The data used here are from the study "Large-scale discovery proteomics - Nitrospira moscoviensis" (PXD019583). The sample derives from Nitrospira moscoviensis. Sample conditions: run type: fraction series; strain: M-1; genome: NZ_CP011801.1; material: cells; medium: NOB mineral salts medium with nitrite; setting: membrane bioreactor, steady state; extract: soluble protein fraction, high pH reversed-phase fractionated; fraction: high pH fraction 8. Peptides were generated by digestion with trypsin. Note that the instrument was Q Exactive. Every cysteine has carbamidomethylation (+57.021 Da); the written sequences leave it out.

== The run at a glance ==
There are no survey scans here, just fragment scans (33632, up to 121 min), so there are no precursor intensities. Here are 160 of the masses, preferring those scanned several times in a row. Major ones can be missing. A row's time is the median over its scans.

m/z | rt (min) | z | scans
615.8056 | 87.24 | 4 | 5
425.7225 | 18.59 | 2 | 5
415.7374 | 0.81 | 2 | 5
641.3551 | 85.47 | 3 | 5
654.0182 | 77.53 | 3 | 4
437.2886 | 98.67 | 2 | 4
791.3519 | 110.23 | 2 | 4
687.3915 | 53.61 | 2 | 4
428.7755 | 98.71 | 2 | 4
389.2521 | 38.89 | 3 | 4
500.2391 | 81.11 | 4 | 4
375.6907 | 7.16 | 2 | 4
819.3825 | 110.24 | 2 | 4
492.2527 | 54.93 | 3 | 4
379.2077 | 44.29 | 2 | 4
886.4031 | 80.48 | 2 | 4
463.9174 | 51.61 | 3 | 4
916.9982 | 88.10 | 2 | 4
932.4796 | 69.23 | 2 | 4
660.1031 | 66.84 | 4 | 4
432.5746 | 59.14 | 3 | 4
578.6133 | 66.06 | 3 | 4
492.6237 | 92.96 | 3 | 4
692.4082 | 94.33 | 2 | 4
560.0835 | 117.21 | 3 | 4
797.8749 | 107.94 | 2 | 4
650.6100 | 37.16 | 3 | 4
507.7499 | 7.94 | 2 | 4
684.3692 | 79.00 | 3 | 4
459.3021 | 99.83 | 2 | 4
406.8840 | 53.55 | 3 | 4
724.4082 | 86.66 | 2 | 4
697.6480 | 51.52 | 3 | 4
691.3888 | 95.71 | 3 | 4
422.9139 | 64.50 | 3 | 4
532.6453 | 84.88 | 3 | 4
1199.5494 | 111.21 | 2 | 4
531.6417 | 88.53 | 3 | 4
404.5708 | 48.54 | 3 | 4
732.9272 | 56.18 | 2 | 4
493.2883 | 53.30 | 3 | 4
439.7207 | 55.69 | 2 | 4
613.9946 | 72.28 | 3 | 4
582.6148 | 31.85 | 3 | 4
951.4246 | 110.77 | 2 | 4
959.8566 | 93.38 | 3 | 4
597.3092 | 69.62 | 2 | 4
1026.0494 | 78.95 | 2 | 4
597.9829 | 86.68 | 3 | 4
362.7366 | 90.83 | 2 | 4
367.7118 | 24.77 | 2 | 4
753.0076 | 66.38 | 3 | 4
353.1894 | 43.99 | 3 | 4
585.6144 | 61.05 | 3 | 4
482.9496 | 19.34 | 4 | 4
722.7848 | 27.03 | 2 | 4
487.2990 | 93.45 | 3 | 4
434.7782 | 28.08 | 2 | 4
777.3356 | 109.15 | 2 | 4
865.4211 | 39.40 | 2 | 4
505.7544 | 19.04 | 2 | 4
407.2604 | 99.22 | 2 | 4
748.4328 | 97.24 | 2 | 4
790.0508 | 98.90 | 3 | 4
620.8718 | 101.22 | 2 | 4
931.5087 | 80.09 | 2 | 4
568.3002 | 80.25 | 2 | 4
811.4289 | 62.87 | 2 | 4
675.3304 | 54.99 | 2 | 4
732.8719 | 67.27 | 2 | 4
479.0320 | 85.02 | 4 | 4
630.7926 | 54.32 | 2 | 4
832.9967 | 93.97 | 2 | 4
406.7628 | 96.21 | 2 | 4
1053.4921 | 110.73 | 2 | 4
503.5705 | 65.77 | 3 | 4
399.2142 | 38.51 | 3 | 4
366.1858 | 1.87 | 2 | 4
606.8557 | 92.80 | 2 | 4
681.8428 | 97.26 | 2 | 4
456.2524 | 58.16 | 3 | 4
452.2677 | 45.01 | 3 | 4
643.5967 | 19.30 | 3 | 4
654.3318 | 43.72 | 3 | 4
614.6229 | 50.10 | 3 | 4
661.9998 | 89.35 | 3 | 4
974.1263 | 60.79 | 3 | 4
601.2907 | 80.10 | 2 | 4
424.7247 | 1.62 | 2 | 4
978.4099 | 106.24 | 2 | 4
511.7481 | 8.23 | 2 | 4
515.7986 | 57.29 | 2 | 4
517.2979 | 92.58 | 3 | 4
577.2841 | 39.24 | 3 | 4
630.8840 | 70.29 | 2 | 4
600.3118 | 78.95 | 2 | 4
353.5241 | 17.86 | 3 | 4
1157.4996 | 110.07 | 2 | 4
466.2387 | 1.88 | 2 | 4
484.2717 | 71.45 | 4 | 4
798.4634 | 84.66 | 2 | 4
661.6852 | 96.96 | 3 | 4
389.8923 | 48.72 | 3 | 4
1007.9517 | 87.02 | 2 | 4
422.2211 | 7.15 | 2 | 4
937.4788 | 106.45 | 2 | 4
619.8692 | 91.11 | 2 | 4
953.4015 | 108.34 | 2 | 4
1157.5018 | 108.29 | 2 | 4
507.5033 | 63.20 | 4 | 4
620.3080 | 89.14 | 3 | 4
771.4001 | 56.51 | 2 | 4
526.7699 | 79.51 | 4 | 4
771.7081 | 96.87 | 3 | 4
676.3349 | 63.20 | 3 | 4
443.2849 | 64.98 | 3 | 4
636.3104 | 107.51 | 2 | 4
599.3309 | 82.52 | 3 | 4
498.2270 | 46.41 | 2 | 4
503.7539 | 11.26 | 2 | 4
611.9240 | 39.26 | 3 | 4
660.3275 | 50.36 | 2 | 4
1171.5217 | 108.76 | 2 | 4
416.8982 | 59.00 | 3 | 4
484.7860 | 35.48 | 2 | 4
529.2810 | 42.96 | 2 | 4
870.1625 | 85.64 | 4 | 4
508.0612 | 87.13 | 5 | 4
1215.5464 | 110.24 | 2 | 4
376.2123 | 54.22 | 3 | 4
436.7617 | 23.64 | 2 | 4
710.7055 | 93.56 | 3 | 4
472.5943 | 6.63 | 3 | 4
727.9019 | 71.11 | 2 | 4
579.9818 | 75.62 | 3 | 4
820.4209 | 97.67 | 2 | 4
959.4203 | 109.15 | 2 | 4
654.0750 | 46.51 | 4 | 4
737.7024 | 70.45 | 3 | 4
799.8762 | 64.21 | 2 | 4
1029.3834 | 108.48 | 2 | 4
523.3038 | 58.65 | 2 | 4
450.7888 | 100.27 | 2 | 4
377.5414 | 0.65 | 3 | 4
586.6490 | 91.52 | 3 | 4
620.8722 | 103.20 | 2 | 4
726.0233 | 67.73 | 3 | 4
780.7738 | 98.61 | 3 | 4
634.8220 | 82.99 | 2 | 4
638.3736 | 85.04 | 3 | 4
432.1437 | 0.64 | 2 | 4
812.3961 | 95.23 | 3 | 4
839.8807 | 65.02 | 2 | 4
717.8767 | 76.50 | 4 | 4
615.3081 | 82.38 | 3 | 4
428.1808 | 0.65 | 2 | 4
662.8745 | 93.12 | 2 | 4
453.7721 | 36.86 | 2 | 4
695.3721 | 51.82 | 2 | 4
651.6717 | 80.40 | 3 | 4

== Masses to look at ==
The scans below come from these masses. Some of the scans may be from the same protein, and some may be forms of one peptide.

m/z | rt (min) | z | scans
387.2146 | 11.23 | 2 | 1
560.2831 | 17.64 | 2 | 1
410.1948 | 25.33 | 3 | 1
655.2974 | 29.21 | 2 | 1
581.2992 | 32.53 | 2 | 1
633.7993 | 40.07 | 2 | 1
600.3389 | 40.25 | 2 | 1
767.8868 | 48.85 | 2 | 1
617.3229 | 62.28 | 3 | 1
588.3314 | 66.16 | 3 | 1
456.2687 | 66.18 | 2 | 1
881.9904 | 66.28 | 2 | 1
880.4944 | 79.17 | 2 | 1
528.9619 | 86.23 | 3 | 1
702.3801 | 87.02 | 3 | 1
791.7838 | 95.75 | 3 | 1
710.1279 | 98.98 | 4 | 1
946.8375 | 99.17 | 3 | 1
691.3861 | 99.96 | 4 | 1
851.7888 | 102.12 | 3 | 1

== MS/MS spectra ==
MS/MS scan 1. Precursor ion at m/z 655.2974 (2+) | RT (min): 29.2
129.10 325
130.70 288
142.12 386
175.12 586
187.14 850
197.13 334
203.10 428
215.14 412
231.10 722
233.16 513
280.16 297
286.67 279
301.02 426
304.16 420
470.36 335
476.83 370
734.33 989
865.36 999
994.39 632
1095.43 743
Ion assignments:
* 175.12 = y1
* 187.14 = a2
* 197.13 = b2-18
* 203.10 = int. TT
* 215.14 = b2
* 231.10 = int. TE
* 304.16 = y2
* 734.33 = y6
* 865.36 = y7
Top hit: LTTEMAETEER
Est. probability: 99%
From: histidine kinase (NITMOv2_2503, A0A0K2GD94)

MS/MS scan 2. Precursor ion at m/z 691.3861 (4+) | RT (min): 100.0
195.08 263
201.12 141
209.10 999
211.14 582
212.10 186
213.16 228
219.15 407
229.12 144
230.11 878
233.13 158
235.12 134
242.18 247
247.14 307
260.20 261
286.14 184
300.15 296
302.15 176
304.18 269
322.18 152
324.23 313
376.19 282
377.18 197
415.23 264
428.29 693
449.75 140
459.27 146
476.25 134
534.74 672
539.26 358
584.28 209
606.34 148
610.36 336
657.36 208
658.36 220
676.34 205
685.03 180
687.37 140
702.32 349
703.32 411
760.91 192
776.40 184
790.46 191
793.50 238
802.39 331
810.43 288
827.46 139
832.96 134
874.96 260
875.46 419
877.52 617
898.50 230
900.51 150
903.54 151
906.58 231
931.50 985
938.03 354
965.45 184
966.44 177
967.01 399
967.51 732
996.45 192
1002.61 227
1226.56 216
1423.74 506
Ion assignments:
* 212.10 = b2-18
* 230.11 = b2
* 242.18 = y2-18
* 260.20 = y2
* 286.14 = int. VAD
* 300.15 = int. ADL
* 324.23 = int. LLP
* 377.18 = b3
* 428.29 = y4
* 476.25 = b4
* 832.96 = y15(2+)
* 900.51 = y8
* 938.03 = y17(2+)
* 967.51 = b9-18
* 1423.74 = y13
Top hit: TQFVADLLPLLKPHGTMMLVEPALK
Est. probability: 90%
From: Methyltransferase domain-containing protein (NITMOv2_0684, A0A0K2G861)

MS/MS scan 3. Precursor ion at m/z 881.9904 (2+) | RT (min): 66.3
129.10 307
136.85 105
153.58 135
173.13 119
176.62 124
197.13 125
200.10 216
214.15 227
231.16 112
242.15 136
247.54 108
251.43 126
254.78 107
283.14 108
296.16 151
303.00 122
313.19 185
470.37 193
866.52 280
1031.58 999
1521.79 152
Ion assignments:
* 200.10 = int. AQ
* 214.15 = a2
* 242.15 = b2
* 296.16 = b3-17
* 313.19 = b3
* 1031.58 = y9
Top hit: QIAQYKPASLVLFER
Est. probability: 60%
From: Putative polysaccharide biosynthesis protein EpsC (epsC, A0A0K2GFY8), if the peptide is right

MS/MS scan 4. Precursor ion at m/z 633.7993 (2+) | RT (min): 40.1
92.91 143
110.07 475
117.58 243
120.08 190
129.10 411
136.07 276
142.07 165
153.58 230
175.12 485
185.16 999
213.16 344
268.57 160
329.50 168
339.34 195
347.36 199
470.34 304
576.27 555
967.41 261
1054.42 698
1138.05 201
Ion assignments:
* 120.08 = imm(F)
* 175.12 = y1
* 185.16 = a2
* 213.16 = b2
* 576.27 = y6
* 967.41 = y9
Top hit: VLSDFEGAGTDR
Est. probability: 90%
From: histidine kinase (NITMOv2_2503, A0A0K2GD94)

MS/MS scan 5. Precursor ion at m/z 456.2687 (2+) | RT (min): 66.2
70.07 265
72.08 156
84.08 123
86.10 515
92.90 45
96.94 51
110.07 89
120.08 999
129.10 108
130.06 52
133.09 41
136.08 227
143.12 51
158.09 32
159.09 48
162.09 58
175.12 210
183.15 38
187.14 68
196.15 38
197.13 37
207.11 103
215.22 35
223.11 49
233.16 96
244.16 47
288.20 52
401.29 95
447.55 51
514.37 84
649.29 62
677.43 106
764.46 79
Ion assignments:
* 86.10 = imm(L/I)
* 120.08 = imm(F)
* 136.08 = imm(Y)
* 158.09 = y1-17
* 175.12 = y1
* 207.11 = a2
* 288.20 = y2
* 401.29 = y3
* 514.37 = y4
* 677.43 = y5
* 764.46 = y6
Top hit: FSYLLLR
Est. probability: 98%
From: Methyltransferase domain-containing protein (NITMOv2_0684, A0A0K2G861)

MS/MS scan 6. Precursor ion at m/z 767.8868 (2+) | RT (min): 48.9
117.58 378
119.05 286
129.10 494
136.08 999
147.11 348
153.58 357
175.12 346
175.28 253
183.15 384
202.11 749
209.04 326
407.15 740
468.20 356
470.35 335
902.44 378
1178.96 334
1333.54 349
Ion assignments:
* 129.10 = y1-18
* 136.08 = imm(Y)
* 147.11 = y1
* 407.15 = b3
* 902.44 = y8
Top hit: YDQLIEAQEQVAK
Est. probability: 45%
From: histidine kinase (NITMOv2_2503, A0A0K2GD94), if the peptide is right

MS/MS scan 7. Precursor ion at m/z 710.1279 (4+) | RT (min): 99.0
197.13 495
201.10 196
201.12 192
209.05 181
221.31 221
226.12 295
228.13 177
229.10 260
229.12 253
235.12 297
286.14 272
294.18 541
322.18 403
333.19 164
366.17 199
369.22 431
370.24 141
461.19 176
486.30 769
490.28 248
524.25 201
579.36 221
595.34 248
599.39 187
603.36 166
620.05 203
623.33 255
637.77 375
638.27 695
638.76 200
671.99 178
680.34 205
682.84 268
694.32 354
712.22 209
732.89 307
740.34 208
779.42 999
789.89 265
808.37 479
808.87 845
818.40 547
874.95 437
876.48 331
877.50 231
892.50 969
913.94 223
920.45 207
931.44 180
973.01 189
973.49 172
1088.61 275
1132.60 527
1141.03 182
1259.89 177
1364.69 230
Ion assignments:
* 197.13 = y3(2+)
* 286.14 = int. IGD
* 294.18 = y2
* 490.28 = int. PHVGV
* 524.25 = b5
* 603.36 = int. PHVGVL
* 623.33 = b6
* 680.34 = b7
* 682.84 = y11(2+)
* 779.42 = b8
* 789.89 = y13(2+)
* 818.40 = y14(2+)
* 874.95 = y15(2+)
* 892.50 = b9
* 973.01 = y17(2+)
* 1088.61 = b11
* 1132.60 = y9
* 1364.69 = y11
Top hit: AAFPHVGVLPVIGDVTMPERVEEVFK with an M+1 precursor
Est. probability: 90%
From: Putative polysaccharide biosynthesis protein EpsC (epsC, A0A0K2GFY8)

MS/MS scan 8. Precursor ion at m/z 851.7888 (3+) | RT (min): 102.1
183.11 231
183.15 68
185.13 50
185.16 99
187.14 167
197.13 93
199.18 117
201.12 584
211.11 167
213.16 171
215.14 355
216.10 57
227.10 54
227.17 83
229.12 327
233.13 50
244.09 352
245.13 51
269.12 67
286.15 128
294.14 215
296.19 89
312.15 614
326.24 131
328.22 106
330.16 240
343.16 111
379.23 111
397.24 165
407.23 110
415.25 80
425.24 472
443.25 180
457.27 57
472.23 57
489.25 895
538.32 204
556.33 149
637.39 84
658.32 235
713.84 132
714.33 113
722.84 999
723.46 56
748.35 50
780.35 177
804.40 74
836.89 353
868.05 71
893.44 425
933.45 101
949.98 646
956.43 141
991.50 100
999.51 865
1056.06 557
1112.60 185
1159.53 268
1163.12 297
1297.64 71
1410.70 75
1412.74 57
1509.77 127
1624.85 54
Ion assignments:
* 185.16 = int. IV-28
* 187.14 = int. TL-28
* 197.13 = int. TL-18
* 199.18 = int. LI-28
* 201.12 = a2
* 211.11 = b2-18
* 213.16 = int. IV
* 215.14 = int. TL
* 227.10 = int. PE
* 227.17 = int. LI
* 229.12 = b2
* 245.13 = y3(2+)
* 286.15 = y2-17
* 312.15 = b3-18
* 326.24 = int. LIV
* 328.22 = int. TLI
* 330.16 = b3
* 415.25 = a4
* 425.24 = b4-18
* 443.25 = b4
* 472.23 = y3-17
* 489.25 = y3
* 538.32 = b5-18
* 556.33 = b5
* 637.39 = b6-18
* 658.32 = y10(2+)
* 713.84 = y11-18(2+)
* 714.33 = y11-17(2+)
* 722.84 = y11(2+)
* 780.35 = y12(2+)
* 804.40 = y6
* 836.89 = y13(2+)
* 893.44 = y14(2+)
* 933.45 = y7
* 949.98 = y15(2+)
* 999.51 = y16(2+)
* 1056.06 = y17(2+)
* 1112.60 = y18(2+)
* 1159.53 = y9
* 1163.12 = y19(2+)
Top hit: EVTLIVLLIDERPEEVTDWQR
Est. probability: 99%
From: Transcription termination factor Rho (rho, A0A0K2G8R5)

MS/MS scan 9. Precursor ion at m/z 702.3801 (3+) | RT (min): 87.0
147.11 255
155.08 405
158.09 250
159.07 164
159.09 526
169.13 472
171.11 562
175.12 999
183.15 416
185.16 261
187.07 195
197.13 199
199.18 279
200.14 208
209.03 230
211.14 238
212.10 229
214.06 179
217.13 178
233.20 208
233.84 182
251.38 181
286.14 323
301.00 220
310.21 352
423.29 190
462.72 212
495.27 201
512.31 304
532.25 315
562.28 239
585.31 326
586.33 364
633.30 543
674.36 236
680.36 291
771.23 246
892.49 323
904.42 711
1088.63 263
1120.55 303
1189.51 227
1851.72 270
Ion assignments:
* 158.09 = y1-17
* 175.12 = y1
* 286.14 = int. IGD
* 310.21 = int. VLP
* 423.29 = int. LPVI
* 495.27 = b10(2+)
* 532.25 = y4
* 633.30 = y5
* 680.36 = b7
* 892.49 = b9
* 904.42 = y8
* 1088.63 = b11
Top hit: AAFPHVGVLPVIGDVTMPER
Est. probability: 90%
From: Putative polysaccharide biosynthesis protein EpsC (epsC, A0A0K2GFY8)

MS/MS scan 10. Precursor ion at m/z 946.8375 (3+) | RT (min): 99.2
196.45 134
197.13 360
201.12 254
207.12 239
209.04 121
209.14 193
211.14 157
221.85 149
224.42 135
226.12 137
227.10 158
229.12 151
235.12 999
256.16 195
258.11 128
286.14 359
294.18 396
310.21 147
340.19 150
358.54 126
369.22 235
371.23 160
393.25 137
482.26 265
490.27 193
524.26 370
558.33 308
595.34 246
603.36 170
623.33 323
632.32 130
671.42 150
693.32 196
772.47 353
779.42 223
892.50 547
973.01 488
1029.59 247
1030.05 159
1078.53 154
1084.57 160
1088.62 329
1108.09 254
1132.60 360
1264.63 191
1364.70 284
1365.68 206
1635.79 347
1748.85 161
Ion assignments:
* 197.13 = y3(2+)
* 256.16 = int. VGV
* 286.14 = int. IGD
* 294.18 = y2
* 310.21 = int. VLP
* 393.25 = y3
* 482.26 = int. PVIGD
* 490.27 = int. PHVGV
* 524.26 = b5
* 595.34 = a6
* 603.36 = int. PHVGVL
* 623.33 = b6
* 632.32 = y10(2+)
* 779.42 = b8
* 892.50 = b9
* 973.01 = y17(2+)
* 1084.57 = b21-18(2+)
* 1088.62 = b11
* 1132.60 = y9
* 1364.70 = y11
* 1635.79 = y14
Top hit: AAFPHVGVLPVIGDVTMPERVEEVFK with an M+2 precursor
Est. probability: 90%
From: Putative polysaccharide biosynthesis protein EpsC (epsC, A0A0K2GFY8)

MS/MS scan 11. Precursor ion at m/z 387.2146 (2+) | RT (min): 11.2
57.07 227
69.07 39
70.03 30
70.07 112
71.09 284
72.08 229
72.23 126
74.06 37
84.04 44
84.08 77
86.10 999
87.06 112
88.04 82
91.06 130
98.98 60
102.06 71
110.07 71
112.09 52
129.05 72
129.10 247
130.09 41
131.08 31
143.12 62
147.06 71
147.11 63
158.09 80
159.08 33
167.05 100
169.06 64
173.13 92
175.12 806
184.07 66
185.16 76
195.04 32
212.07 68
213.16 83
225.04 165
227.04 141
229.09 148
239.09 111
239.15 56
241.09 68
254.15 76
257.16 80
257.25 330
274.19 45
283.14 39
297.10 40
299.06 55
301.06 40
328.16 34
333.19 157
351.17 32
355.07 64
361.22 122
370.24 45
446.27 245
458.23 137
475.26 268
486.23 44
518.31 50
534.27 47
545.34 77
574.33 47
Ion assignments:
* 72.08 = imm(V)
* 74.06 = imm(T)
* 86.10 = imm(L/I)
* 87.06 = a1
* 112.09 = imm(R-17)
* 158.09 = y1-17
* 175.12 = y1
* 212.07 = b2-17
* 229.09 = b2
* 328.16 = b3
* 333.19 = y3
* 446.27 = y4
* 545.34 = y5
Top hit: NNVLGTR
Est. probability: 98%
From: Putative polysaccharide biosynthesis protein EpsC (epsC, A0A0K2GFY8)

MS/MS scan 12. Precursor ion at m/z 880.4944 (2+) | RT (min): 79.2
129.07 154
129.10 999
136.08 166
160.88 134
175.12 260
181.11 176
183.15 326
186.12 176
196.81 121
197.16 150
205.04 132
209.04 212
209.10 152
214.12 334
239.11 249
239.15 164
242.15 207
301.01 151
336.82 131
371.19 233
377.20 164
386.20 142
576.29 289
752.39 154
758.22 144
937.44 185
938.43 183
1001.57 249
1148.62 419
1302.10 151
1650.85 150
Ion assignments:
* 129.10 = y1-18
* 239.15 = b2-18
* 371.19 = int. QEL
* 377.20 = y3
* 386.20 = b3
* 576.29 = y5
* 1001.57 = y9
* 1148.62 = y10
Top hit: KQELIFAILQAQTEK
Est. probability: 90%
From: Transcription termination factor Rho (rho, A0A0K2G8R5)

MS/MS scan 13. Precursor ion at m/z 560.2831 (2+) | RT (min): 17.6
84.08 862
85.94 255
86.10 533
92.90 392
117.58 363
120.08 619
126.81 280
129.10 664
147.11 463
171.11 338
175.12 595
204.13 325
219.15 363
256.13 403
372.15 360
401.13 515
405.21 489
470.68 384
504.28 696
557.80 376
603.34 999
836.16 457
Ion assignments:
* 175.12 = y1
* 401.13 = b4-17
* 405.21 = y3
* 504.28 = y4
* 603.34 = y5
Top hit: ESSNVVVTER
Est. probability: 85%
From: Desmoglein-1 (DSG1, Q02413, Homo sapiens), a common contaminant

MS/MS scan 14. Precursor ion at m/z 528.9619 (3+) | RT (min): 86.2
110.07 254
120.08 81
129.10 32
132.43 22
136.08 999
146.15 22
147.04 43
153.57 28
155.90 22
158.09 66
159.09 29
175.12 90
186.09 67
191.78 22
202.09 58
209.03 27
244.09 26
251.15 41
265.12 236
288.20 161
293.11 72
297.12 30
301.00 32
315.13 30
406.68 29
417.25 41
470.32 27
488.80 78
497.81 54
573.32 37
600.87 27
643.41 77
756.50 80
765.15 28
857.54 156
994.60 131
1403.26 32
Ion assignments:
* 110.07 = imm(H)
* 136.08 = imm(Y)
* 158.09 = y1-17
* 175.12 = y1
* 186.09 = int. NA
* 244.09 = int. EN
* 251.15 = int. LH
* 265.12 = a2
* 288.20 = y2
* 293.11 = b2
* 297.12 = int. ENA-18
* 315.13 = int. ENA
* 406.68 = b7-17(2+)
* 417.25 = y3
* 488.80 = y8-18(2+)
* 497.81 = y8(2+)
* 643.41 = y5
* 756.50 = y6
* 857.54 = y7
* 994.60 = y8
Top hit: YENALHTLLLELR
Est. probability: 99%
From: Putative polysaccharide biosynthesis protein EpsC (epsC, A0A0K2GFY8)

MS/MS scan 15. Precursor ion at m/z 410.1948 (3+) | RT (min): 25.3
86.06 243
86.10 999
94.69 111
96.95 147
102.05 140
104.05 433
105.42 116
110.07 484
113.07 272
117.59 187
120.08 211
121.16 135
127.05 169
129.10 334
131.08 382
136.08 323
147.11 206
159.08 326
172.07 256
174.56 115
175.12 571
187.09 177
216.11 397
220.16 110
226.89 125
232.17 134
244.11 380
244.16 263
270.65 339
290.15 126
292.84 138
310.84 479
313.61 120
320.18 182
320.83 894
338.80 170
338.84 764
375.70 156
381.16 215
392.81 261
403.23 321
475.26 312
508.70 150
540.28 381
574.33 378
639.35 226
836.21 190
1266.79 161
Ion assignments:
* 86.10 = imm(L/I)
* 102.05 = imm(E)
* 104.05 = imm(M)
* 110.07 = imm(H)
* 131.08 = a2
* 159.08 = b2
* 175.12 = y1
* 270.65 = y4(2+)
* 290.15 = y2
* 320.18 = y5(2+)
* 375.70 = y6-18(2+)
* 403.23 = y3
* 540.28 = y4
* 639.35 = y5
Top hit: GTGNMEVHLDR
Est. probability: 99%
From: Transcription termination factor Rho (rho, A0A0K2G8R5)

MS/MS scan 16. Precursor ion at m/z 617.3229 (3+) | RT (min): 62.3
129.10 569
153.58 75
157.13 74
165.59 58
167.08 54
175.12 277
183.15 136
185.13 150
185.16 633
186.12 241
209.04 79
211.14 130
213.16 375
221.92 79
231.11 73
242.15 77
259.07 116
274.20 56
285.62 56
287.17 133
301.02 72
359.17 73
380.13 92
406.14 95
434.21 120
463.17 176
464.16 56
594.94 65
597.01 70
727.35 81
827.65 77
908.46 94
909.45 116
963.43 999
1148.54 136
Ion assignments:
* 157.13 = int. IA-28
* 175.12 = y1
* 185.13 = int. IA
* 185.16 = a2
* 186.12 = int. GK
* 213.16 = b2
* 242.15 = int. IAG
* 287.17 = int. TGK
* 434.21 = y3
* 727.35 = y13(2+)
* 963.43 = y8
* 1148.54 = y10
Top hit: LVIAGFTGKPYGPDQMR
Est. probability: 90%
From: Uncharacterized protein (NITMOv2_1641, A0A088ND26)

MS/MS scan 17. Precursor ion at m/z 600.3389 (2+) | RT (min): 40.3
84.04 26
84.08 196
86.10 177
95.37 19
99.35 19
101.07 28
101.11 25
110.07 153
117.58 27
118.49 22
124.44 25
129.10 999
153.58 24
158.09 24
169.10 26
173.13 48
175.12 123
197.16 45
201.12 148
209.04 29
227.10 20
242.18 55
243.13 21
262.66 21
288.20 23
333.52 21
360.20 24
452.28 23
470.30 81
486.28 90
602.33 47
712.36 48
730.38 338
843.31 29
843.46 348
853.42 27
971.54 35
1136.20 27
Ion assignments:
* 84.04 = imm(E-18)
* 84.08 = imm(K-17)
* 86.10 = imm(L/I)
* 101.11 = imm(K)
* 158.09 = y1-17
* 175.12 = y1
* 201.12 = a2
* 242.18 = int. LK
* 243.13 = int. IE
* 288.20 = y2
* 452.28 = b4-18
* 470.30 = b4
* 486.28 = y9(2+)
* 712.36 = y7-18
* 730.38 = y7
* 843.46 = y8
Top hit: DLKIEGAANLR
Est. probability: 99%
From: Transcription termination factor Rho (rho, A0A0K2G8R5)

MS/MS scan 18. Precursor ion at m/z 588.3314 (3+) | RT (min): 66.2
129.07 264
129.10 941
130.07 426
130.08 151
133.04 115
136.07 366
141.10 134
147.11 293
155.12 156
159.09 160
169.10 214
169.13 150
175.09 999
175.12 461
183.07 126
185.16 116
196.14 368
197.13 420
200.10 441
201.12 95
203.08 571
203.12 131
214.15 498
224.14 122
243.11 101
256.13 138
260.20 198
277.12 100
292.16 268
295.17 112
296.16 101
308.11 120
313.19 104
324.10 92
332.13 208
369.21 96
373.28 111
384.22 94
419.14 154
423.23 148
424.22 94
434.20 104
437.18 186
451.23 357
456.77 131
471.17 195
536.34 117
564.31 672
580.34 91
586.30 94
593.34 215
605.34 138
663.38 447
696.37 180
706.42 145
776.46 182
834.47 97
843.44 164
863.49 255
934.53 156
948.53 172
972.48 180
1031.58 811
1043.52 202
Ion assignments:
* 136.07 = imm(Y)
* 175.12 = y1
* 214.15 = a2
* 224.14 = b2-18
* 256.13 = int. PAS
* 295.17 = b3-18
* 296.16 = b3-17
* 313.19 = b3
* 369.21 = int. PASL
* 384.22 = int. KPAS
* 423.23 = b4-18
* 424.22 = b4-17
* 434.20 = y3-17
* 451.23 = y3
* 564.31 = y4
* 580.34 = y10(2+)
* 586.30 = b5-18
* 663.38 = y5
* 776.46 = y6
* 863.49 = y7
* 934.53 = y8
* 1031.58 = y9
Top hit: QIAQYKPASLVLFER
Est. probability: 99%
From: Putative polysaccharide biosynthesis protein EpsC (epsC, A0A0K2GFY8)
Probable co-eluting peptide: MAEFCYLIK [z=2] - y1 147.11, b2 203.08, y2 260.20, b3 332.13, y3 373.28, y4 536.34, y5 696.37, y6 843.44, y7 972.48, y8 1043.52

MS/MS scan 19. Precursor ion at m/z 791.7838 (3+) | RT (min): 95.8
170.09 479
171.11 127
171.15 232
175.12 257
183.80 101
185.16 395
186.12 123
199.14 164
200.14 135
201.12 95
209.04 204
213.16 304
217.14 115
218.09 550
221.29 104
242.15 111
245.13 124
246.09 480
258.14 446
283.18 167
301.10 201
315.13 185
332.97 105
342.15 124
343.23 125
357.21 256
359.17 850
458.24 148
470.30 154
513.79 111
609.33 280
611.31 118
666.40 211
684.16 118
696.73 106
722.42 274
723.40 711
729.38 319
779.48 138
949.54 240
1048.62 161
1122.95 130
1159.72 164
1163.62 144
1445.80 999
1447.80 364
Ion assignments:
* 171.11 = int. GL
* 175.12 = y1
* 185.16 = int. IV-28
* 186.12 = int. GK
* 201.12 = int. LS
* 213.16 = int. IV
* 217.14 = int. MI-28
* 218.09 = a2
* 245.13 = int. MI
* 246.09 = b2
* 258.14 = int. LSG
* 283.18 = int. PGK
* 342.15 = b3-17
* 357.21 = int. VLSG
* 359.17 = b3
* 458.24 = b4
* 609.33 = y5
* 722.42 = y6
* 723.40 = y13(2+)
* 949.54 = y8
* 1048.62 = y9
* 1163.62 = y10
* 1445.80 = y13
Top hit: NMIVLSGLVPGKDVNIIYTGLR with an M+1 precursor
Est. probability: 90%
From: Putative polysaccharide biosynthesis protein EpsC (epsC, A0A0K2GFY8)

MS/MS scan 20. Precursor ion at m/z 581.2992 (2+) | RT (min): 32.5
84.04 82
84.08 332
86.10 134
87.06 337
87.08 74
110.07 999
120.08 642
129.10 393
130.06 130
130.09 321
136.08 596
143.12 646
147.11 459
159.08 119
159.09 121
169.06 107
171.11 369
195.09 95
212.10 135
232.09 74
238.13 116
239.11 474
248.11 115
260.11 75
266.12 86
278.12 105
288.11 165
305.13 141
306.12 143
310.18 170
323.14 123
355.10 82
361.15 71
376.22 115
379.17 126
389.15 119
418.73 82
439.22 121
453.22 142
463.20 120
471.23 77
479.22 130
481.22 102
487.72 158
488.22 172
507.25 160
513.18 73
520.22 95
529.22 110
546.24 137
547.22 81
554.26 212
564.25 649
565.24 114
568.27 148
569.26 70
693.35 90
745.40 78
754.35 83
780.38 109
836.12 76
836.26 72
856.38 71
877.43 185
Ion assignments:
* 84.08 = imm(K-17)
* 87.06 = imm(N)
* 129.10 = y1-18
* 130.09 = y1-17
* 143.12 = a2
* 147.11 = y1
* 171.11 = b2
* 376.22 = y4
* 439.22 = y9(2+)
* 487.72 = y10-17(2+)
* 488.22 = y10-17(2+)+i
* 507.25 = y5
* 693.35 = y7
* 780.38 = y8
* 877.43 = y9
Top hit: AVNPSSVMGATK
Est. probability: 99%
From: Putative polysaccharide biosynthesis protein EpsC (epsC, A0A0K2GFY8)

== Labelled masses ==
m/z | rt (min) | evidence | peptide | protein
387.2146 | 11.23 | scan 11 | NNVLGTR | epsC
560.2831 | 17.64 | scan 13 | ESSNVVVTER | DSG1 of Homo sapiens, a contaminant
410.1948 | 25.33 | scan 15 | GTGNMEVHLDR | rho
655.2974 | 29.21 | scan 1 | LTTEMAETEER | histidine kinase (A0A0K2GD94)
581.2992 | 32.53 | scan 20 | AVNPSSVMGATK | epsC
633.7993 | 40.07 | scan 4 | VLSDFEGAGTDR | histidine kinase (A0A0K2GD94)
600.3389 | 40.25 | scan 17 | DLKIEGAANLR | rho
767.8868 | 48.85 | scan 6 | YDQLIEAQEQVAK (only a guess) | histidine kinase (A0A0K2GD94), if the peptide is right
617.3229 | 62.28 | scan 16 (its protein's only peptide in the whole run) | LVIAGFTGKPYGPDQMR | Uncharacterized protein (A0A088ND26) (rests on one peptide)
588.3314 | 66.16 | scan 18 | QIAQYKPASLVLFER | epsC
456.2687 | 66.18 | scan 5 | FSYLLLR | Methyltransferase domain-containing protein (A0A0K2G861)
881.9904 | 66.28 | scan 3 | QIAQYKPASLVLFER (uncertain) | epsC, if the peptide is right
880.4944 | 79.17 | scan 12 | KQELIFAILQAQTEK | rho
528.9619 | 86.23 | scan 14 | YENALHTLLLELR | epsC
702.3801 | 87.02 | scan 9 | AAFPHVGVLPVIGDVTMPER | epsC
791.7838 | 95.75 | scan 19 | NMIVLSGLVPGKDVNIIYTGLR with an M+1 precursor | epsC
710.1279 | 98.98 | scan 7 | AAFPHVGVLPVIGDVTMPERVEEVFK with an M+1 precursor | epsC
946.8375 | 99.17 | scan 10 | AAFPHVGVLPVIGDVTMPERVEEVFK with an M+2 precursor | epsC
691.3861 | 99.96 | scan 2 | TQFVADLLPLLKPHGTMMLVEPALK | Methyltransferase domain-containing protein (A0A0K2G861)
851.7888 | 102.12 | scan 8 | EVTLIVLLIDERPEEVTDWQR | rho

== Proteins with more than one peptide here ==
- Scans 1 and 4: 2 peptides of histidine kinase (NITMOv2_2503, A0A0K2GD94). These scans cover residues 127-138 and 428-438 of its 528 residues. Scan 6 may belong here too.
- Scans 2 and 5: 2 peptides of Methyltransferase domain-containing protein (NITMOv2_0684, A0A0K2G861). These scans cover residues 207-231 and 300-306 of its 395 residues.
- Scans 7, 9, 10, 11, 14, 18, 19 and 20: 7 peptides of Putative polysaccharide biosynthesis protein EpsC (epsC, A0A0K2GFY8). These scans cover residues 318-371, 400-406, 428-439 and 536-557 of its 633 residues. Scan 3 may belong here too.
- Scans 8, 12, 15 and 17: 4 peptides of Transcription termination factor Rho (rho, A0A0K2G8R5). These scans cover residues 28-53, 206-226 and 342-352 of its 423 residues.